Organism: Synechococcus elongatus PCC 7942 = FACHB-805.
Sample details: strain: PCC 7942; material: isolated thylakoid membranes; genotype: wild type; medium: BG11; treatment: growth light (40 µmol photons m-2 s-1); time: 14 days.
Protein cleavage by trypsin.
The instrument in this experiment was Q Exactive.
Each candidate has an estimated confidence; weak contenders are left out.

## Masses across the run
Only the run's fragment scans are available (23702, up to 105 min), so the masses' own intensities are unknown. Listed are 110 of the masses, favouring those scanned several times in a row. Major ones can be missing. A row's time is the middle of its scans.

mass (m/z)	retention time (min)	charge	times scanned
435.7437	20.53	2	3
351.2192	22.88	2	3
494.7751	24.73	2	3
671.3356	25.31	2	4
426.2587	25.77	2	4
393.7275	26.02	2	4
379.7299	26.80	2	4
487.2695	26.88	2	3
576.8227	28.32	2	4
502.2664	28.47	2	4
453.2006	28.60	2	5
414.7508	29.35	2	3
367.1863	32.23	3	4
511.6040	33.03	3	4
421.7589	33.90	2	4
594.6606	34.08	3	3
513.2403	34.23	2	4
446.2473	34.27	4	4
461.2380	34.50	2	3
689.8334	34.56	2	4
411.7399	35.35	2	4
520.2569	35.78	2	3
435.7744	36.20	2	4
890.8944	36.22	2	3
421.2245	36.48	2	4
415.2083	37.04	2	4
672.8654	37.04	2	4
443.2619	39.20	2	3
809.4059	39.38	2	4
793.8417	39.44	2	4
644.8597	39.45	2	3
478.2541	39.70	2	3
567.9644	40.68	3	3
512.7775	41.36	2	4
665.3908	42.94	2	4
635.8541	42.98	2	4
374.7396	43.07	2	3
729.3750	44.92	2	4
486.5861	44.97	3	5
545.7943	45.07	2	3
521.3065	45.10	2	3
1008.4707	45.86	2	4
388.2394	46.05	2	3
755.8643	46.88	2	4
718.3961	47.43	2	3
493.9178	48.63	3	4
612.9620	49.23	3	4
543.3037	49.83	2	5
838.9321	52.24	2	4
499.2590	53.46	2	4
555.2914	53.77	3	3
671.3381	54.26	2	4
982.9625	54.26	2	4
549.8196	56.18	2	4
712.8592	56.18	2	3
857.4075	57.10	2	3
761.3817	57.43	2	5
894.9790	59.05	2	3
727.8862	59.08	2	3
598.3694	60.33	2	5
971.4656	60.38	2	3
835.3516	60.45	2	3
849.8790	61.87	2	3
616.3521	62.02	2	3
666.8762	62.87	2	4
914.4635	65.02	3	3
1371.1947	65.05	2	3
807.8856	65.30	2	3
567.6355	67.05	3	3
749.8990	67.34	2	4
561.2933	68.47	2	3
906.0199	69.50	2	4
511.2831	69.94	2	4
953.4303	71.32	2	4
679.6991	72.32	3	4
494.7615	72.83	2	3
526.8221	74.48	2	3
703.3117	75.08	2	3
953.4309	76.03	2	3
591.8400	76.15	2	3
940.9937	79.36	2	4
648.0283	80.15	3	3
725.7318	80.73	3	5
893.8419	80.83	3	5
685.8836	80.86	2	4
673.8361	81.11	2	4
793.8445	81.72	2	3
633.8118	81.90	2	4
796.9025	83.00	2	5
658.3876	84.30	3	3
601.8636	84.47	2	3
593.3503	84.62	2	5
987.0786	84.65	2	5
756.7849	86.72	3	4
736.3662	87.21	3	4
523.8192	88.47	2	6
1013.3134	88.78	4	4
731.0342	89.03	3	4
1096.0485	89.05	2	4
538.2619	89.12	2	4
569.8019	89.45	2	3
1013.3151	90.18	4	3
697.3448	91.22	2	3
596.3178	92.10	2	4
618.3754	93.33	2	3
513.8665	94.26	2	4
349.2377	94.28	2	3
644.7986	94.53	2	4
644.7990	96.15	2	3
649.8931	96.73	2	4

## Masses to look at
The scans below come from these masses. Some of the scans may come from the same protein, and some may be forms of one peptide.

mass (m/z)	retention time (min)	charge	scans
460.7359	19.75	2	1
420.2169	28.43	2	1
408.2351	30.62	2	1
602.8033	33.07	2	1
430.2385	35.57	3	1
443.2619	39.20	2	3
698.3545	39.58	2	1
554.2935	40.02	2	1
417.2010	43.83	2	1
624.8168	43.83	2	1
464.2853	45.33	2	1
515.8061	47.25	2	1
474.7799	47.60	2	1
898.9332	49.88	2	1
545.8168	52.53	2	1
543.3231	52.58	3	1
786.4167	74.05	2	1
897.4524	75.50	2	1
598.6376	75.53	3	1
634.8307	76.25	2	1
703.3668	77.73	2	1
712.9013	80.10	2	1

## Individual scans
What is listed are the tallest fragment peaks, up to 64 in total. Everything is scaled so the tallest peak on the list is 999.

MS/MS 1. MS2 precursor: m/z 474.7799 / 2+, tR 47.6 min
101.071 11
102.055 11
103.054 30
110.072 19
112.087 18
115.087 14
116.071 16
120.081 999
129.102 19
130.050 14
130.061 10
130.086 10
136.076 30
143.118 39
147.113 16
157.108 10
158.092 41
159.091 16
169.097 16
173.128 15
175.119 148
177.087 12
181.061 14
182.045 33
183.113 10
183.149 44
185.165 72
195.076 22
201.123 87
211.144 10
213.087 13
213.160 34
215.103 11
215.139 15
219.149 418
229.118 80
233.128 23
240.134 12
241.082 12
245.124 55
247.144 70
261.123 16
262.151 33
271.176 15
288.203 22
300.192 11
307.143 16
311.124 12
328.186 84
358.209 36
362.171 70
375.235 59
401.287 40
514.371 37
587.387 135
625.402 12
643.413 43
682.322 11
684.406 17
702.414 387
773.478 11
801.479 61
Sequence: FVDIVISR (99%)
Identified fragments:
175.119	y_1
262.151	y_2
375.235	y_3
587.387	y_5
702.414	y_6
801.479	y_7
247.144	b_2
362.171	b_3
157.108	y_1-H2O
158.092	y_1-NH3
245.124	y_2-NH3
358.209	y_3-NH3
684.406	y_6-H2O
219.149	a_2
173.128	int IS-CO
183.113	int IS-H2O
185.165	int IV-CO
201.123	int IS
213.160	int IV
215.103	int VD
229.118	int DI
300.192	int VIS
328.186	int VDI
112.087	Imm-R-NH3
120.081	Imm-F

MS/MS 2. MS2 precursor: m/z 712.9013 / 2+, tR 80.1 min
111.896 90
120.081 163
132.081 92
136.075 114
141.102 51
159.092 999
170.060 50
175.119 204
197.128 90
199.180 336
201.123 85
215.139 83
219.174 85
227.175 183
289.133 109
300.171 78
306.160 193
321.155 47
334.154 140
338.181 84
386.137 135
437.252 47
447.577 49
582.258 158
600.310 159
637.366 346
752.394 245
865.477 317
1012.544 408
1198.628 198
Sequence: ILWFLDSIVYR (99%)
Identified fragments:
175.119	y_1
338.181	y_2
437.252	y_3
637.366	y_5
752.394	y_6
865.477	y_7
1012.544	y_8
1198.628	y_9
227.175	b_2
321.155	y_2-NH3
199.180	a_2
201.123	int SI
300.171	int LW
306.160	int WF-CO
334.154	int WF
120.081	Imm-F
136.075	Imm-Y
159.092	Imm-W

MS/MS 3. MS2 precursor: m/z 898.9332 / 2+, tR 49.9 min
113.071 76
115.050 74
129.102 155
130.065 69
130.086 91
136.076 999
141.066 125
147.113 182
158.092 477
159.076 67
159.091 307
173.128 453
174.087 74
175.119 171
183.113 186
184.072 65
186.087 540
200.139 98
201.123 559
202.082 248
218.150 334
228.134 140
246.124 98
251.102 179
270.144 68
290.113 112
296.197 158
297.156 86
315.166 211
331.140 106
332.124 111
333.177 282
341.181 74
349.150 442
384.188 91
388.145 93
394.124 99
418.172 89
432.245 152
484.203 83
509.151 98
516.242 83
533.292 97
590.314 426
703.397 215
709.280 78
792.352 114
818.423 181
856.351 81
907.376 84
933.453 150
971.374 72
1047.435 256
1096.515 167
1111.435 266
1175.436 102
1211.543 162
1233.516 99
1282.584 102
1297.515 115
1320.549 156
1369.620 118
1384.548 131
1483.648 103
Sequence: ISINSADYDDIGTVDAK (99%)
Identified fragments:
147.113	y_1
218.150	y_2
333.177	y_3
432.245	y_4
533.292	y_5
590.314	y_6
703.397	y_7
818.423	y_8
933.453	y_9
1096.515	y_10
1211.543	y_11
1282.584	y_12
1369.620	y_13
1483.648	y_14
201.123	b_2
129.102	y_1-H2O
130.086	y_1-NH3
200.139	y_2-H2O
315.166	y_3-H2O
183.113	b_2-H2O
296.197	b_3-H2O
173.128	a_2
141.066	int SA-H2O
159.076	int SA
174.087	int NS-CO
184.072	int NS-H2O
202.082	int NS
228.134	int IN
388.145	int NSAD
394.124	int DYD
509.151	int DYDD
136.076	Imm-Y

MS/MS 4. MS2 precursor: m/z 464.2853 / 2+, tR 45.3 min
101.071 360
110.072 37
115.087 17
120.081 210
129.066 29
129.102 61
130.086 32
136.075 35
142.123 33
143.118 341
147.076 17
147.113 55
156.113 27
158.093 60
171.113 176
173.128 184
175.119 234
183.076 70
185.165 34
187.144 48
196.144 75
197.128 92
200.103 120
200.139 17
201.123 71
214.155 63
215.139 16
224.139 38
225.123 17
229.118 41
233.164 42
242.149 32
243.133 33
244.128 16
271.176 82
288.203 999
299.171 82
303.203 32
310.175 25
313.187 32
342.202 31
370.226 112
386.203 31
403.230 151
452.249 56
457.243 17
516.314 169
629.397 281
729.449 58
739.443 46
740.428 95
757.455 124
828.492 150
Sequence: VAQLIDLR (99%)
Identified fragments:
175.119	y_1
288.203	y_2
403.230	y_3
516.314	y_4
629.397	y_5
757.455	y_6
828.492	y_7
171.113	b_2
299.171	b_3
158.093	y_1-NH3
386.203	y_3-NH3
739.443	y_6-H2O
740.428	y_6-NH3
370.226	y_6-H2O++
143.118	a_2
271.176	a_3
200.103	int AQ
201.123	int ID-CO
214.155	int QL-CO
229.118	int ID
242.149	int QL
313.187	int AQL
342.202	int LID
101.071	Imm-Q

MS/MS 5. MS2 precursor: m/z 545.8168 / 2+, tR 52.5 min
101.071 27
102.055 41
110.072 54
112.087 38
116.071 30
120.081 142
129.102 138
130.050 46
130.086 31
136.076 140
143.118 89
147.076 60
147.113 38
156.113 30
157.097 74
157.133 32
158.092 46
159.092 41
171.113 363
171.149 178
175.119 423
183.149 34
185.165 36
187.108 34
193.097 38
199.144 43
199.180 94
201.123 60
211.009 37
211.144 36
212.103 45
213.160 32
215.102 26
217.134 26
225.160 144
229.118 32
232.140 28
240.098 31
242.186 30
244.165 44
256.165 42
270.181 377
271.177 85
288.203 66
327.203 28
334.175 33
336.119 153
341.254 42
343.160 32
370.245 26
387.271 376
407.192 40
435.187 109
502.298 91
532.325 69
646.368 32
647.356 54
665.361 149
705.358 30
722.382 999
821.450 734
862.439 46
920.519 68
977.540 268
Sequence: LGVVGYDVLR (99%)
Identified fragments:
175.119	y_1
288.203	y_2
387.271	y_3
502.298	y_4
665.361	y_5
722.382	y_6
821.450	y_7
920.519	y_8
977.540	y_9
171.113	b_2
270.181	b_3
158.092	y_1-NH3
271.177	y_2-NH3
370.245	y_3-NH3
647.356	y_5-H2O
705.358	y_6-NH3
143.118	a_2
242.186	a_3
129.102	int GV-CO
157.097	int GV
171.149	int VV-CO
185.165	int VL-CO
187.108	int DV-CO
199.144	int VV
213.160	int VL
215.102	int DV
256.165	int GVV
336.119	int GYD
435.187	int VGYD
112.087	Imm-R-NH3
136.076	Imm-Y

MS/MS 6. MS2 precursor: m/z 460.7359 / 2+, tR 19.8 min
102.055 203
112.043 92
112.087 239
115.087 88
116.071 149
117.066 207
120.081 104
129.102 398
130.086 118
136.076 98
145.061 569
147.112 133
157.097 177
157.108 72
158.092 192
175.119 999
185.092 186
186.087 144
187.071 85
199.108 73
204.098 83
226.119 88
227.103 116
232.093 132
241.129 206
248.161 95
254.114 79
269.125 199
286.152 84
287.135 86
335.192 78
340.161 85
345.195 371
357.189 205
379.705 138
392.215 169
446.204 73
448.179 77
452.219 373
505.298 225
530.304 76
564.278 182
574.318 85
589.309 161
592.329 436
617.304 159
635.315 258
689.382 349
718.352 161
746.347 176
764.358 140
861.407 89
Sequence: SGSPSLGSTK (99%)
Identified fragments:
147.112	y_1
248.161	y_2
335.192	y_3
392.215	y_4
505.298	y_5
592.329	y_6
689.382	y_7
345.195	y_7++
145.061	b_2
232.093	b_3
129.102	y_1-H2O
130.086	y_1-NH3
574.318	y_6-H2O
379.705	y_8-H2O++
117.066	a_2
204.098	a_3

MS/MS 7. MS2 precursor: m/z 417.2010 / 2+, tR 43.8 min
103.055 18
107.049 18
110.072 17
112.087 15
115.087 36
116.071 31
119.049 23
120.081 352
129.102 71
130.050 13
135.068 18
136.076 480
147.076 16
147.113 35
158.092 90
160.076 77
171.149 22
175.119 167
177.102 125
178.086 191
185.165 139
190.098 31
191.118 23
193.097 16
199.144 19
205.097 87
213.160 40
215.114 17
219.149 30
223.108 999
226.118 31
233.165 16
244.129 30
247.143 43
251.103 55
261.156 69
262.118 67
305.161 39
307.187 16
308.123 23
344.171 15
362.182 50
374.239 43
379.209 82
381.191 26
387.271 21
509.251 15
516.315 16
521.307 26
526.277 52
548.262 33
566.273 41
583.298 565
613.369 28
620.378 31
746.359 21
Sequence: SYGFGFR (99%)
Identified fragments:
175.119	y_1
379.209	y_3
526.277	y_4
583.298	y_5
746.359	y_6
251.103	b_2
308.123	b_3
158.092	y_1-NH3
305.161	y_2-NH3
362.182	y_3-NH3
509.251	y_4-NH3
566.273	y_5-NH3
223.108	a_2
177.102	int GF-CO
205.097	int GF
262.118	int GFG
112.087	Imm-R-NH3
120.081	Imm-F
136.076	Imm-Y

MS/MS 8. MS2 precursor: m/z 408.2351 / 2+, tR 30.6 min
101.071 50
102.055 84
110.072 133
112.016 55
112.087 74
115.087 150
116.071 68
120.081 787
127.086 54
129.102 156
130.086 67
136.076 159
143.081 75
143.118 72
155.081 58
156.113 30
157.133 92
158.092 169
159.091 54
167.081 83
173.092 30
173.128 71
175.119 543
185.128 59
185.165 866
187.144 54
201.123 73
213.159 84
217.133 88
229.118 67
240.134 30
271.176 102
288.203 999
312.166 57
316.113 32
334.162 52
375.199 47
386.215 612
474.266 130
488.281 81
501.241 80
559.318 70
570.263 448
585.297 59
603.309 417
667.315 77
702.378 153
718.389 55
Sequence: LVEADLR (98%)
Identified fragments:
175.119	y_1
288.203	y_2
474.266	y_4
603.309	y_5
702.378	y_6
213.159	b_2
158.092	y_1-NH3
271.176	y_2-NH3
585.297	y_5-H2O
185.165	a_2
201.123	int VE-CO
229.118	int VE
316.113	int EAD
102.055	Imm-E
112.087	Imm-R-NH3

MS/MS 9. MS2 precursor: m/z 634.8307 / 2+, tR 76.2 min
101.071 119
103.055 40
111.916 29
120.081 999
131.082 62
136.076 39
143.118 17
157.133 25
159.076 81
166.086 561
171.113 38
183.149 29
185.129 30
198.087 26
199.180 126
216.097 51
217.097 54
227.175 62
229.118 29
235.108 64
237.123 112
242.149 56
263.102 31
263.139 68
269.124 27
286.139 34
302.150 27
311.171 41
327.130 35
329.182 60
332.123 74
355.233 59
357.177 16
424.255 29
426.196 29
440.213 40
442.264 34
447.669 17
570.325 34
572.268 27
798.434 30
Sequence: LLQSAGLDFSAF (99%)
Identified fragments:
166.086	y_1
237.123	y_2
227.175	b_2
355.233	b_3
442.264	b_4
570.325	b_6
798.434	b_8
424.255	b_4-H2O
199.180	a_2
131.082	int SA-CO
143.118	int GL-CO
159.076	int SA
171.113	int GL
198.087	int QS-H2O
216.097	int QS
217.097	int FS-H2O
229.118	int LD
235.108	int FS
242.149	int LQ
263.102	int DF
286.139	int GLD
311.171	int LQS-H2O
329.182	int LQS
357.177	int AGLD
101.071	Imm-Q
120.081	Imm-F

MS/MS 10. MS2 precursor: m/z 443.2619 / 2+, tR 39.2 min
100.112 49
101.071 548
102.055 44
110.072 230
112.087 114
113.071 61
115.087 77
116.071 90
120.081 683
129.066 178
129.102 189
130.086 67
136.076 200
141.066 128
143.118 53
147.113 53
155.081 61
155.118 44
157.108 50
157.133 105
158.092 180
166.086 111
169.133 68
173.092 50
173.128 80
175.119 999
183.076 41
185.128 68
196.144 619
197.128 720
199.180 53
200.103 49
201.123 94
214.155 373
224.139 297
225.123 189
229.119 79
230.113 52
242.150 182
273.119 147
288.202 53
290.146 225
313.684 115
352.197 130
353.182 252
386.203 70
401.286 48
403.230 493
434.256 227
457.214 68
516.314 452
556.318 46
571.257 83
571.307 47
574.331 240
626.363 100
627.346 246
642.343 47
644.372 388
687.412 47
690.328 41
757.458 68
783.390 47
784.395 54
Sequence: QLQILDR (99%)
Identified fragments:
175.119	y_1
290.146	y_2
403.230	y_3
516.314	y_4
644.372	y_5
757.458	y_6
242.150	b_2
157.108	y_1-H2O
158.092	y_1-NH3
273.119	y_2-NH3
386.203	y_3-NH3
626.363	y_5-H2O
627.346	y_5-NH3
313.684	y_5-H2O++
224.139	b_2-H2O
225.123	b_2-NH3
352.197	b_3-H2O
353.182	b_3-NH3
101.071	a_1
214.155	a_2
434.256	p-H2O++
201.123	int LD-CO
229.119	int LD
112.087	Imm-R-NH3

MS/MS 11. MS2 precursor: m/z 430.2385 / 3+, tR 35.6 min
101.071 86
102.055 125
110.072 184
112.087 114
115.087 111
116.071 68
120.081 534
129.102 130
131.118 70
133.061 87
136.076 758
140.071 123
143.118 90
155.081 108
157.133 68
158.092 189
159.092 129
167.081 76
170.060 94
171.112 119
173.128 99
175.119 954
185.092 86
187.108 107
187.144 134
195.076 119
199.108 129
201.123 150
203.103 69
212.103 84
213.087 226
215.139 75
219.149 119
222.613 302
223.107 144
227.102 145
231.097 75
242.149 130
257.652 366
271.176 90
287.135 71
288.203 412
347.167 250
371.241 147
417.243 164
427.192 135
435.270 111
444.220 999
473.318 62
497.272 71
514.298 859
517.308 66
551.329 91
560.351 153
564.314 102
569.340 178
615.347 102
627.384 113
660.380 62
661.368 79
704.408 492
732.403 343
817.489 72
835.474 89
Sequence: TLRPTYLPGDR (99%)
Identified fragments:
175.119	y_1
347.167	y_3
444.220	y_4
222.613	y_4++
215.139	b_2
371.241	b_3
569.340	b_5
732.403	b_6
158.092	y_1-NH3
427.192	y_4-NH3
551.329	b_5-H2O
187.144	a_2
704.408	a_6
112.087	Imm-R-NH3
136.076	Imm-Y

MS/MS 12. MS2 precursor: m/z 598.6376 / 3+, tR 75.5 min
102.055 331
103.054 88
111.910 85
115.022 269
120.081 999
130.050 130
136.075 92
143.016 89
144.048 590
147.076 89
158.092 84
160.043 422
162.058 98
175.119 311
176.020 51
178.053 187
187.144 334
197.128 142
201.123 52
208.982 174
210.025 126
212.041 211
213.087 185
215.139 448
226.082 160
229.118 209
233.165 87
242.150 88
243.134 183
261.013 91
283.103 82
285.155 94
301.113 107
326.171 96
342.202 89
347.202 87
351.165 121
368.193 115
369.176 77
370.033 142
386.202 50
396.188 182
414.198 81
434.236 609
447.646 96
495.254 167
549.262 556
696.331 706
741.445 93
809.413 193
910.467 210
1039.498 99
Sequence: ENGLVEIETLFDSTAR (99%)
Identified fragments:
175.119	y_1
347.202	y_3
434.236	y_4
549.262	y_5
696.331	y_6
809.413	y_7
910.467	y_8
1039.498	y_9
301.113	b_3
414.198	b_4
158.092	y_1-NH3
226.082	b_2-H2O
283.103	b_3-H2O
396.188	b_4-H2O
495.254	b_5-H2O
102.055	a_1
386.202	a_4
187.144	int TL-CO
197.128	int TL-H2O
201.123	int VE-CO
215.139	int TL
229.118	int VE
243.134	int EI
285.155	int NGL
342.202	int LVE
120.081	Imm-F

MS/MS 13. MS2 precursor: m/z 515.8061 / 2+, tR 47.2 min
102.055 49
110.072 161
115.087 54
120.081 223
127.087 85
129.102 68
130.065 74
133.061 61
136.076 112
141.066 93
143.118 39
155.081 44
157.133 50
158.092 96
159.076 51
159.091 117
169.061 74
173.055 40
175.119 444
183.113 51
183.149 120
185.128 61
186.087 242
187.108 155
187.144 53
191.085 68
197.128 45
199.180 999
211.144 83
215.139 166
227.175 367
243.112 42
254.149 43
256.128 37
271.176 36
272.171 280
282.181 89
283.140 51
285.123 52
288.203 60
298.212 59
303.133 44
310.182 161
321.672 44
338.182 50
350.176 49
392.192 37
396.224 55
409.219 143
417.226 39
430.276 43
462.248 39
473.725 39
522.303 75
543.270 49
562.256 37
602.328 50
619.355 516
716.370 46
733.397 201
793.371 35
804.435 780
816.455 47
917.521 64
Sequence: LIANPLAYR (99%)
Identified fragments:
175.119	y_1
338.182	y_2
409.219	y_3
522.303	y_4
619.355	y_5
310.182	y_5++
733.397	y_6
804.435	y_7
917.521	y_8
227.175	b_2
298.212	b_3
158.092	y_1-NH3
392.192	y_3-NH3
602.328	y_5-NH3
716.370	y_6-NH3
199.180	a_2
157.133	int IA-CO
183.149	int PL-CO
185.128	int IA
186.087	int AN
211.144	int PL
282.181	int PLA
283.140	int ANP
396.224	int IANP
136.076	Imm-Y

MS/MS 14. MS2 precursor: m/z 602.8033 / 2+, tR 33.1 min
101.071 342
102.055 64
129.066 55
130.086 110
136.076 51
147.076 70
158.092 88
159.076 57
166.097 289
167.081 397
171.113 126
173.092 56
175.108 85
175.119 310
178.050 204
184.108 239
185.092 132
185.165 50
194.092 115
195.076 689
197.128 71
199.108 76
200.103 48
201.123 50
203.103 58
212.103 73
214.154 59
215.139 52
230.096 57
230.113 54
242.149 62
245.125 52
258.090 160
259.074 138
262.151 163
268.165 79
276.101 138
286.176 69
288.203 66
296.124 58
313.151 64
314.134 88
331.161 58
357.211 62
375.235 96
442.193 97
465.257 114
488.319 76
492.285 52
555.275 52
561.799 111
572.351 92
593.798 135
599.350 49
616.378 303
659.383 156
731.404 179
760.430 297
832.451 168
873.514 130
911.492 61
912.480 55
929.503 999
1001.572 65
Sequence: QM(+15.99)PTDQLISR (99%)
Identified fragments:
175.119	y_1
262.151	y_2
375.235	y_3
488.319	y_4
616.378	y_5
731.404	y_6
832.451	y_7
929.503	y_8
465.257	y_8++
276.101	b_2
158.092	y_1-NH3
245.125	y_2-NH3
599.350	y_5-NH3
911.492	y_8-H2O
912.480	y_8-NH3
212.103	b_2-CH4SO
258.090	b_2-H2O
259.074	b_2-NH3
101.071	a_1
593.798	p-H2O++
171.113	int PT-CO
199.108	int PT
201.123	int IS
214.154	int QL-CO
242.149	int QL
296.124	int PTD-H2O
314.134	int PTD
442.193	int PTDQ
555.275	int PTDQL

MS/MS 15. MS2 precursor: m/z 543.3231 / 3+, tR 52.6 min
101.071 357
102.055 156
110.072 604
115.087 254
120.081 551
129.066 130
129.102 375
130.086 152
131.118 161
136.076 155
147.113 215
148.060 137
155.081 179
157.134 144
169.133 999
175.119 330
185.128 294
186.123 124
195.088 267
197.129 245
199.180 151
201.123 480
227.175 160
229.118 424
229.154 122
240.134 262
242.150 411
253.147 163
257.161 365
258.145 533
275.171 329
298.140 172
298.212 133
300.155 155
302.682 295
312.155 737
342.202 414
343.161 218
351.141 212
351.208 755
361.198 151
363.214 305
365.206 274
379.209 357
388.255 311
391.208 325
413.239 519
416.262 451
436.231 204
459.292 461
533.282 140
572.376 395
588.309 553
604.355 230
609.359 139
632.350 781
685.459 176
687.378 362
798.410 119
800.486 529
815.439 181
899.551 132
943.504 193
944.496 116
Sequence: LQHGPVPVDILAIQK (99%)
Identified fragments:
147.113	y_1
275.171	y_2
388.255	y_3
459.292	y_4
572.376	y_5
685.459	y_6
800.486	y_7
899.551	y_8
242.150	b_2
379.209	b_3
436.231	b_4
533.282	b_5
632.350	b_6
365.206	b_7++
943.504	b_9
129.102	y_1-H2O
130.086	y_1-NH3
257.161	y_2-H2O
258.145	y_2-NH3
361.198	b_3-H2O
604.355	a_6
298.212	int ILA
312.155	int PVD
342.202	int DIL
391.208	int HGPV
413.239	int DILA
609.359	int PVDILA
101.071	Imm-Q
110.072	Imm-H
Probably co-isolated: VENVGTVLQVGDGIAR (3+), giving y_1 175.119, b_2 229.118, b_3 343.161, y_4 416.262, y_6 588.309, y_7 687.378, y_8 815.439

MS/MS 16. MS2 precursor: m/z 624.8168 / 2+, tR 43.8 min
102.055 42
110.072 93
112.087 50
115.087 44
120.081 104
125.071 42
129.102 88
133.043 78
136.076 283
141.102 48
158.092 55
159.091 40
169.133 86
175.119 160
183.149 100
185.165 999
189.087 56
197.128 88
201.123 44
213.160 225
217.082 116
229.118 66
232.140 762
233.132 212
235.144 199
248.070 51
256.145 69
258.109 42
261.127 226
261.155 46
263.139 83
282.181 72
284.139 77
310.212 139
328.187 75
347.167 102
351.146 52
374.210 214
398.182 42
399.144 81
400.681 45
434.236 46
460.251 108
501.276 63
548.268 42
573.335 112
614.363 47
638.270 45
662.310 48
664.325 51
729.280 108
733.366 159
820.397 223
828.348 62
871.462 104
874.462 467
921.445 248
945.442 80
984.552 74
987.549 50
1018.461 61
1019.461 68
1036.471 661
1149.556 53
Sequence: VIDTSC(+57.02)IIDGR (99%)
Identified fragments:
175.119	y_1
232.140	y_2
347.167	y_3
460.251	y_4
573.335	y_5
733.366	y_6
820.397	y_7
921.445	y_8
1036.471	y_9
1149.556	y_10
213.160	b_2
328.187	b_3
158.092	y_1-NH3
1018.461	y_9-H2O
185.165	a_2
189.087	int TS
201.123	int ID-CO
217.082	int DT
229.118	int ID
248.070	int SC(+57.02)
112.087	Imm-R-NH3
133.043	Imm-C(cam)
1019.461	y_9-H2O iso1

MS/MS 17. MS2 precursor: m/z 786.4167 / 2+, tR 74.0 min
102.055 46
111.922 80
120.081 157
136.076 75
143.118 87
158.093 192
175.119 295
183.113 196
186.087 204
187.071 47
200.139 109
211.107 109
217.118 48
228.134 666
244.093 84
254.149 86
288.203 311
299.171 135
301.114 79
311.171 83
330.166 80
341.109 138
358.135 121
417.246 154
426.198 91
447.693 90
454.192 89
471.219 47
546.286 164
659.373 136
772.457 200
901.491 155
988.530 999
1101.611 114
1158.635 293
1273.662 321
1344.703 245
Sequence: INADGISELIEELR (99%)
Identified fragments:
175.119	y_1
288.203	y_2
417.246	y_3
546.286	y_4
659.373	y_5
772.457	y_6
901.491	y_7
988.530	y_8
1101.611	y_9
1158.635	y_10
1273.662	y_11
1344.703	y_12
228.134	b_2
299.171	b_3
471.219	b_5
158.093	y_1-NH3
211.107	b_2-NH3
454.192	b_5-NH3
200.139	a_2
186.087	int NA
187.071	int AD
244.093	int ADG
301.114	int NAD
330.166	int ISE
358.135	int NADG
102.055	Imm-E

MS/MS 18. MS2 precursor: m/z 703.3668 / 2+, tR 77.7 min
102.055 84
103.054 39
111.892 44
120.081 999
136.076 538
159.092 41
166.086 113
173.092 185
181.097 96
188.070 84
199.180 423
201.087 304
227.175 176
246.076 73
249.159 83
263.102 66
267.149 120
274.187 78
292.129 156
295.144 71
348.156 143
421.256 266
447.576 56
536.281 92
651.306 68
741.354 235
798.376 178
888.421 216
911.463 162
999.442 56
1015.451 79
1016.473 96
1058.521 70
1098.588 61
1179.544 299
Sequence: no confident match

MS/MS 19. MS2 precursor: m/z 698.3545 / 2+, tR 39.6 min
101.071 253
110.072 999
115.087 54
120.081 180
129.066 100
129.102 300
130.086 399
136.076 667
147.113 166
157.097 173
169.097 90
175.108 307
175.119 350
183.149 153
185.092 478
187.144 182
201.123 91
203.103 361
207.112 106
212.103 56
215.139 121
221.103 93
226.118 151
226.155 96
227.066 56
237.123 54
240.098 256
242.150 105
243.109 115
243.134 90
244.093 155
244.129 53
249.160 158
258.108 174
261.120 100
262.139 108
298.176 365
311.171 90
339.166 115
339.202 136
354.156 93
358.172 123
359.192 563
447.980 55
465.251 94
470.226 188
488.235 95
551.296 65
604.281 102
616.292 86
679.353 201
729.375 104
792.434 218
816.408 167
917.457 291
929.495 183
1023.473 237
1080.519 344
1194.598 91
Sequence: TTIYTSLQEPDK (99%)
Identified fragments:
147.113	y_1
262.139	y_2
359.192	y_3
488.235	y_4
616.292	y_5
729.375	y_6
816.408	y_7
917.457	y_8
1080.519	y_9
203.103	b_2
129.102	y_1-H2O
130.086	y_1-NH3
244.129	y_2-H2O
470.226	y_4-H2O
185.092	b_2-H2O
298.176	b_3-H2O
175.108	a_2
187.144	int TI-CO
201.123	int SL
215.139	int TI
240.098	int QE-H2O
242.150	int LQ
258.108	int QE
101.071	Imm-Q
136.076	Imm-Y

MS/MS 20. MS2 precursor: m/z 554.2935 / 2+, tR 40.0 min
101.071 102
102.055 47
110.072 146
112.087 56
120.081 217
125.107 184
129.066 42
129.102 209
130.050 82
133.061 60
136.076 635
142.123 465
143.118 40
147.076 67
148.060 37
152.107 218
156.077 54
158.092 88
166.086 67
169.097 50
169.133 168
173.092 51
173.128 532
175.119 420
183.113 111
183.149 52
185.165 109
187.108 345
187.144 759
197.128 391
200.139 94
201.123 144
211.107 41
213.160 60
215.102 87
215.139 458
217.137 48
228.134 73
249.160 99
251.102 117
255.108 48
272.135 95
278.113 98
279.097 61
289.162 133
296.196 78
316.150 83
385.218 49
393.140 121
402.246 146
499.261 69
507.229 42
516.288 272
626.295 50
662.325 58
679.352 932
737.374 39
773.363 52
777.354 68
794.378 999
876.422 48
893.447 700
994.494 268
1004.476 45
Sequence: LTVDYNLNR (99%)
Identified fragments:
175.119	y_1
289.162	y_2
402.246	y_3
516.288	y_4
679.352	y_5
794.378	y_6
893.447	y_7
994.494	y_8
215.139	b_2
158.092	y_1-NH3
272.135	y_2-NH3
385.218	y_3-NH3
499.261	y_4-NH3
662.325	y_5-NH3
777.354	y_6-NH3
876.422	y_7-NH3
197.128	b_2-H2O
296.196	b_3-H2O
187.144	a_2
173.128	int TV-CO
183.113	int TV-H2O
187.108	int VD-CO
200.139	int NL-CO
201.123	int TV
215.102	int VD
228.134	int NL
251.102	int DY-CO
278.113	int YN
279.097	int DY
316.150	int TVD
393.140	int DYN
112.087	Imm-R-NH3
136.076	Imm-Y

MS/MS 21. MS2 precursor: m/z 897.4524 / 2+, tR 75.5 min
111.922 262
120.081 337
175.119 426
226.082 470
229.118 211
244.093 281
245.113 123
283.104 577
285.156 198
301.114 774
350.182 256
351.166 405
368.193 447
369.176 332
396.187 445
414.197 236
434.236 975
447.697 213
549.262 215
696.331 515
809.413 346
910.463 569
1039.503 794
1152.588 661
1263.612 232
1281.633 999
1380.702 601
Same neutral mass as scan 12, in a different charge state and at about the same time. Recurring here: scan 12's b_4, y_1, y_4, y_5, y_6, y_7, y_8 and y_9.
Sequence: ENGLVEIETLFDSTAR (99%)
Identified fragments:
175.119	y_1
434.236	y_4
549.262	y_5
696.331	y_6
809.413	y_7
910.463	y_8
1039.503	y_9
1152.588	y_10
1281.633	y_11
1380.702	y_12
244.093	b_2
301.114	b_3
414.197	b_4
1263.612	y_11-H2O
226.082	b_2-H2O
283.104	b_3-H2O
396.187	b_4-H2O
229.118	int VE
285.156	int NGL
120.081	Imm-F

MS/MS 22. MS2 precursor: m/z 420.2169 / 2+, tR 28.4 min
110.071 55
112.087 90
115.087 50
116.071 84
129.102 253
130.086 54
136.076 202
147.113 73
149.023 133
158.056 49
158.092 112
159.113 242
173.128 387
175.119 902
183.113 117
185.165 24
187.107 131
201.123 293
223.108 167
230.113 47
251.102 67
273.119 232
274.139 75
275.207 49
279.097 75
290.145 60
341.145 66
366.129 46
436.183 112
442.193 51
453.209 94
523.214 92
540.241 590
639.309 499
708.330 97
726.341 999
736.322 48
Sequence: ISVSYDR (99%)
Identified fragments:
175.119	y_1
290.145	y_2
453.209	y_3
540.241	y_4
639.309	y_5
726.341	y_6
201.123	b_2
158.092	y_1-NH3
273.119	y_2-NH3
436.183	y_3-NH3
523.214	y_4-NH3
708.330	y_6-H2O
183.113	b_2-H2O
173.128	a_2
159.113	int SV-CO
187.107	int SV
223.108	int SY-CO
251.102	int SY
274.139	int SVS
279.097	int YD
366.129	int SYD
112.087	Imm-R-NH3
136.076	Imm-Y

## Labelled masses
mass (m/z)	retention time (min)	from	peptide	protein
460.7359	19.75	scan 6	SGSPSLGSTK	Antitoxin SocA-like Panacea domain-containing protein (Q31Q75)
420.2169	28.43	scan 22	ISVSYDR	Antitoxin SocA-like Panacea domain-containing protein (Q31Q75)
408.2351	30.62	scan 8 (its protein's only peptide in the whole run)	LVEADLR	Uncharacterized protein (Q31RX0) (rests on one peptide)
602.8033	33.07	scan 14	QM(+15.99)PTDQLISR	Nucleotide binding protein, PINc (Q31KK6)
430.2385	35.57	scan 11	TLRPTYLPGDR	Nucleotide binding protein, PINc (Q31KK6)
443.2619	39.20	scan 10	QLQILDR	hisG
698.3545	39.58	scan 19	TTIYTSLQEPDK	Antitoxin SocA-like Panacea domain-containing protein (Q31Q75)
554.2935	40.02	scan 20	LTVDYNLNR	Nucleotide binding protein, PINc (Q31KK6)
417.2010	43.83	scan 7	SYGFGFR	Antitoxin SocA-like Panacea domain-containing protein (Q31Q75)
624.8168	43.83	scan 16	VIDTSC(+57.02)IIDGR	Nucleotide binding protein, PINc (Q31KK6)
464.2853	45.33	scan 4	VAQLIDLR	hisG
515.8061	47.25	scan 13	LIANPLAYR	hisG
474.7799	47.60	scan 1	FVDIVISR	Antitoxin SocA-like Panacea domain-containing protein (Q31Q75)
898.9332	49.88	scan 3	ISINSADYDDIGTVDAK	Nucleotide binding protein, PINc (Q31KK6)
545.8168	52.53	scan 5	LGVVGYDVLR	hisG
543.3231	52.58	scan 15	LQHGPVPVDILAIQK	Antitoxin SocA-like Panacea domain-containing protein (Q31Q75)
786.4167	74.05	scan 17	INADGISELIEELR	hisG
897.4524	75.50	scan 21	ENGLVEIETLFDSTAR	hisG
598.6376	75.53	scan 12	ENGLVEIETLFDSTAR	hisG
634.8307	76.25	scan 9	LLQSAGLDFSAF	hisG
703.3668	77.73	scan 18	unknown	-
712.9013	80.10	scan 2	ILWFLDSIVYR	Antitoxin SocA-like Panacea domain-containing protein (Q31Q75)

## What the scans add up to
- Scans 1, 2, 6, 7, 15, 19 and 22: 7 peptides of Antitoxin SocA-like Panacea domain-containing protein (Synpcc7942_0762, Q31Q75). These scans cover residues 21-30, 34-44, 58-72, 80-105 and 115-122 of its 183 residues.
- Scans 3, 11, 14, 16 and 20: 5 peptides of Nucleotide binding protein, PINc (Synpcc7942_2383, Q31KK6). These scans cover residues 95-104, 187-197, 254-270, 283-291 and 309-319 of its 383 residues.
- Scans 4, 5, 9, 10, 12, 13, 17 and 21: 7 peptides of ATP phosphoribosyltransferase (hisG, Q31Q54). These scans cover residues 18-29, 36-42, 67-76, 82-89 and 169-207 of its 218 residues.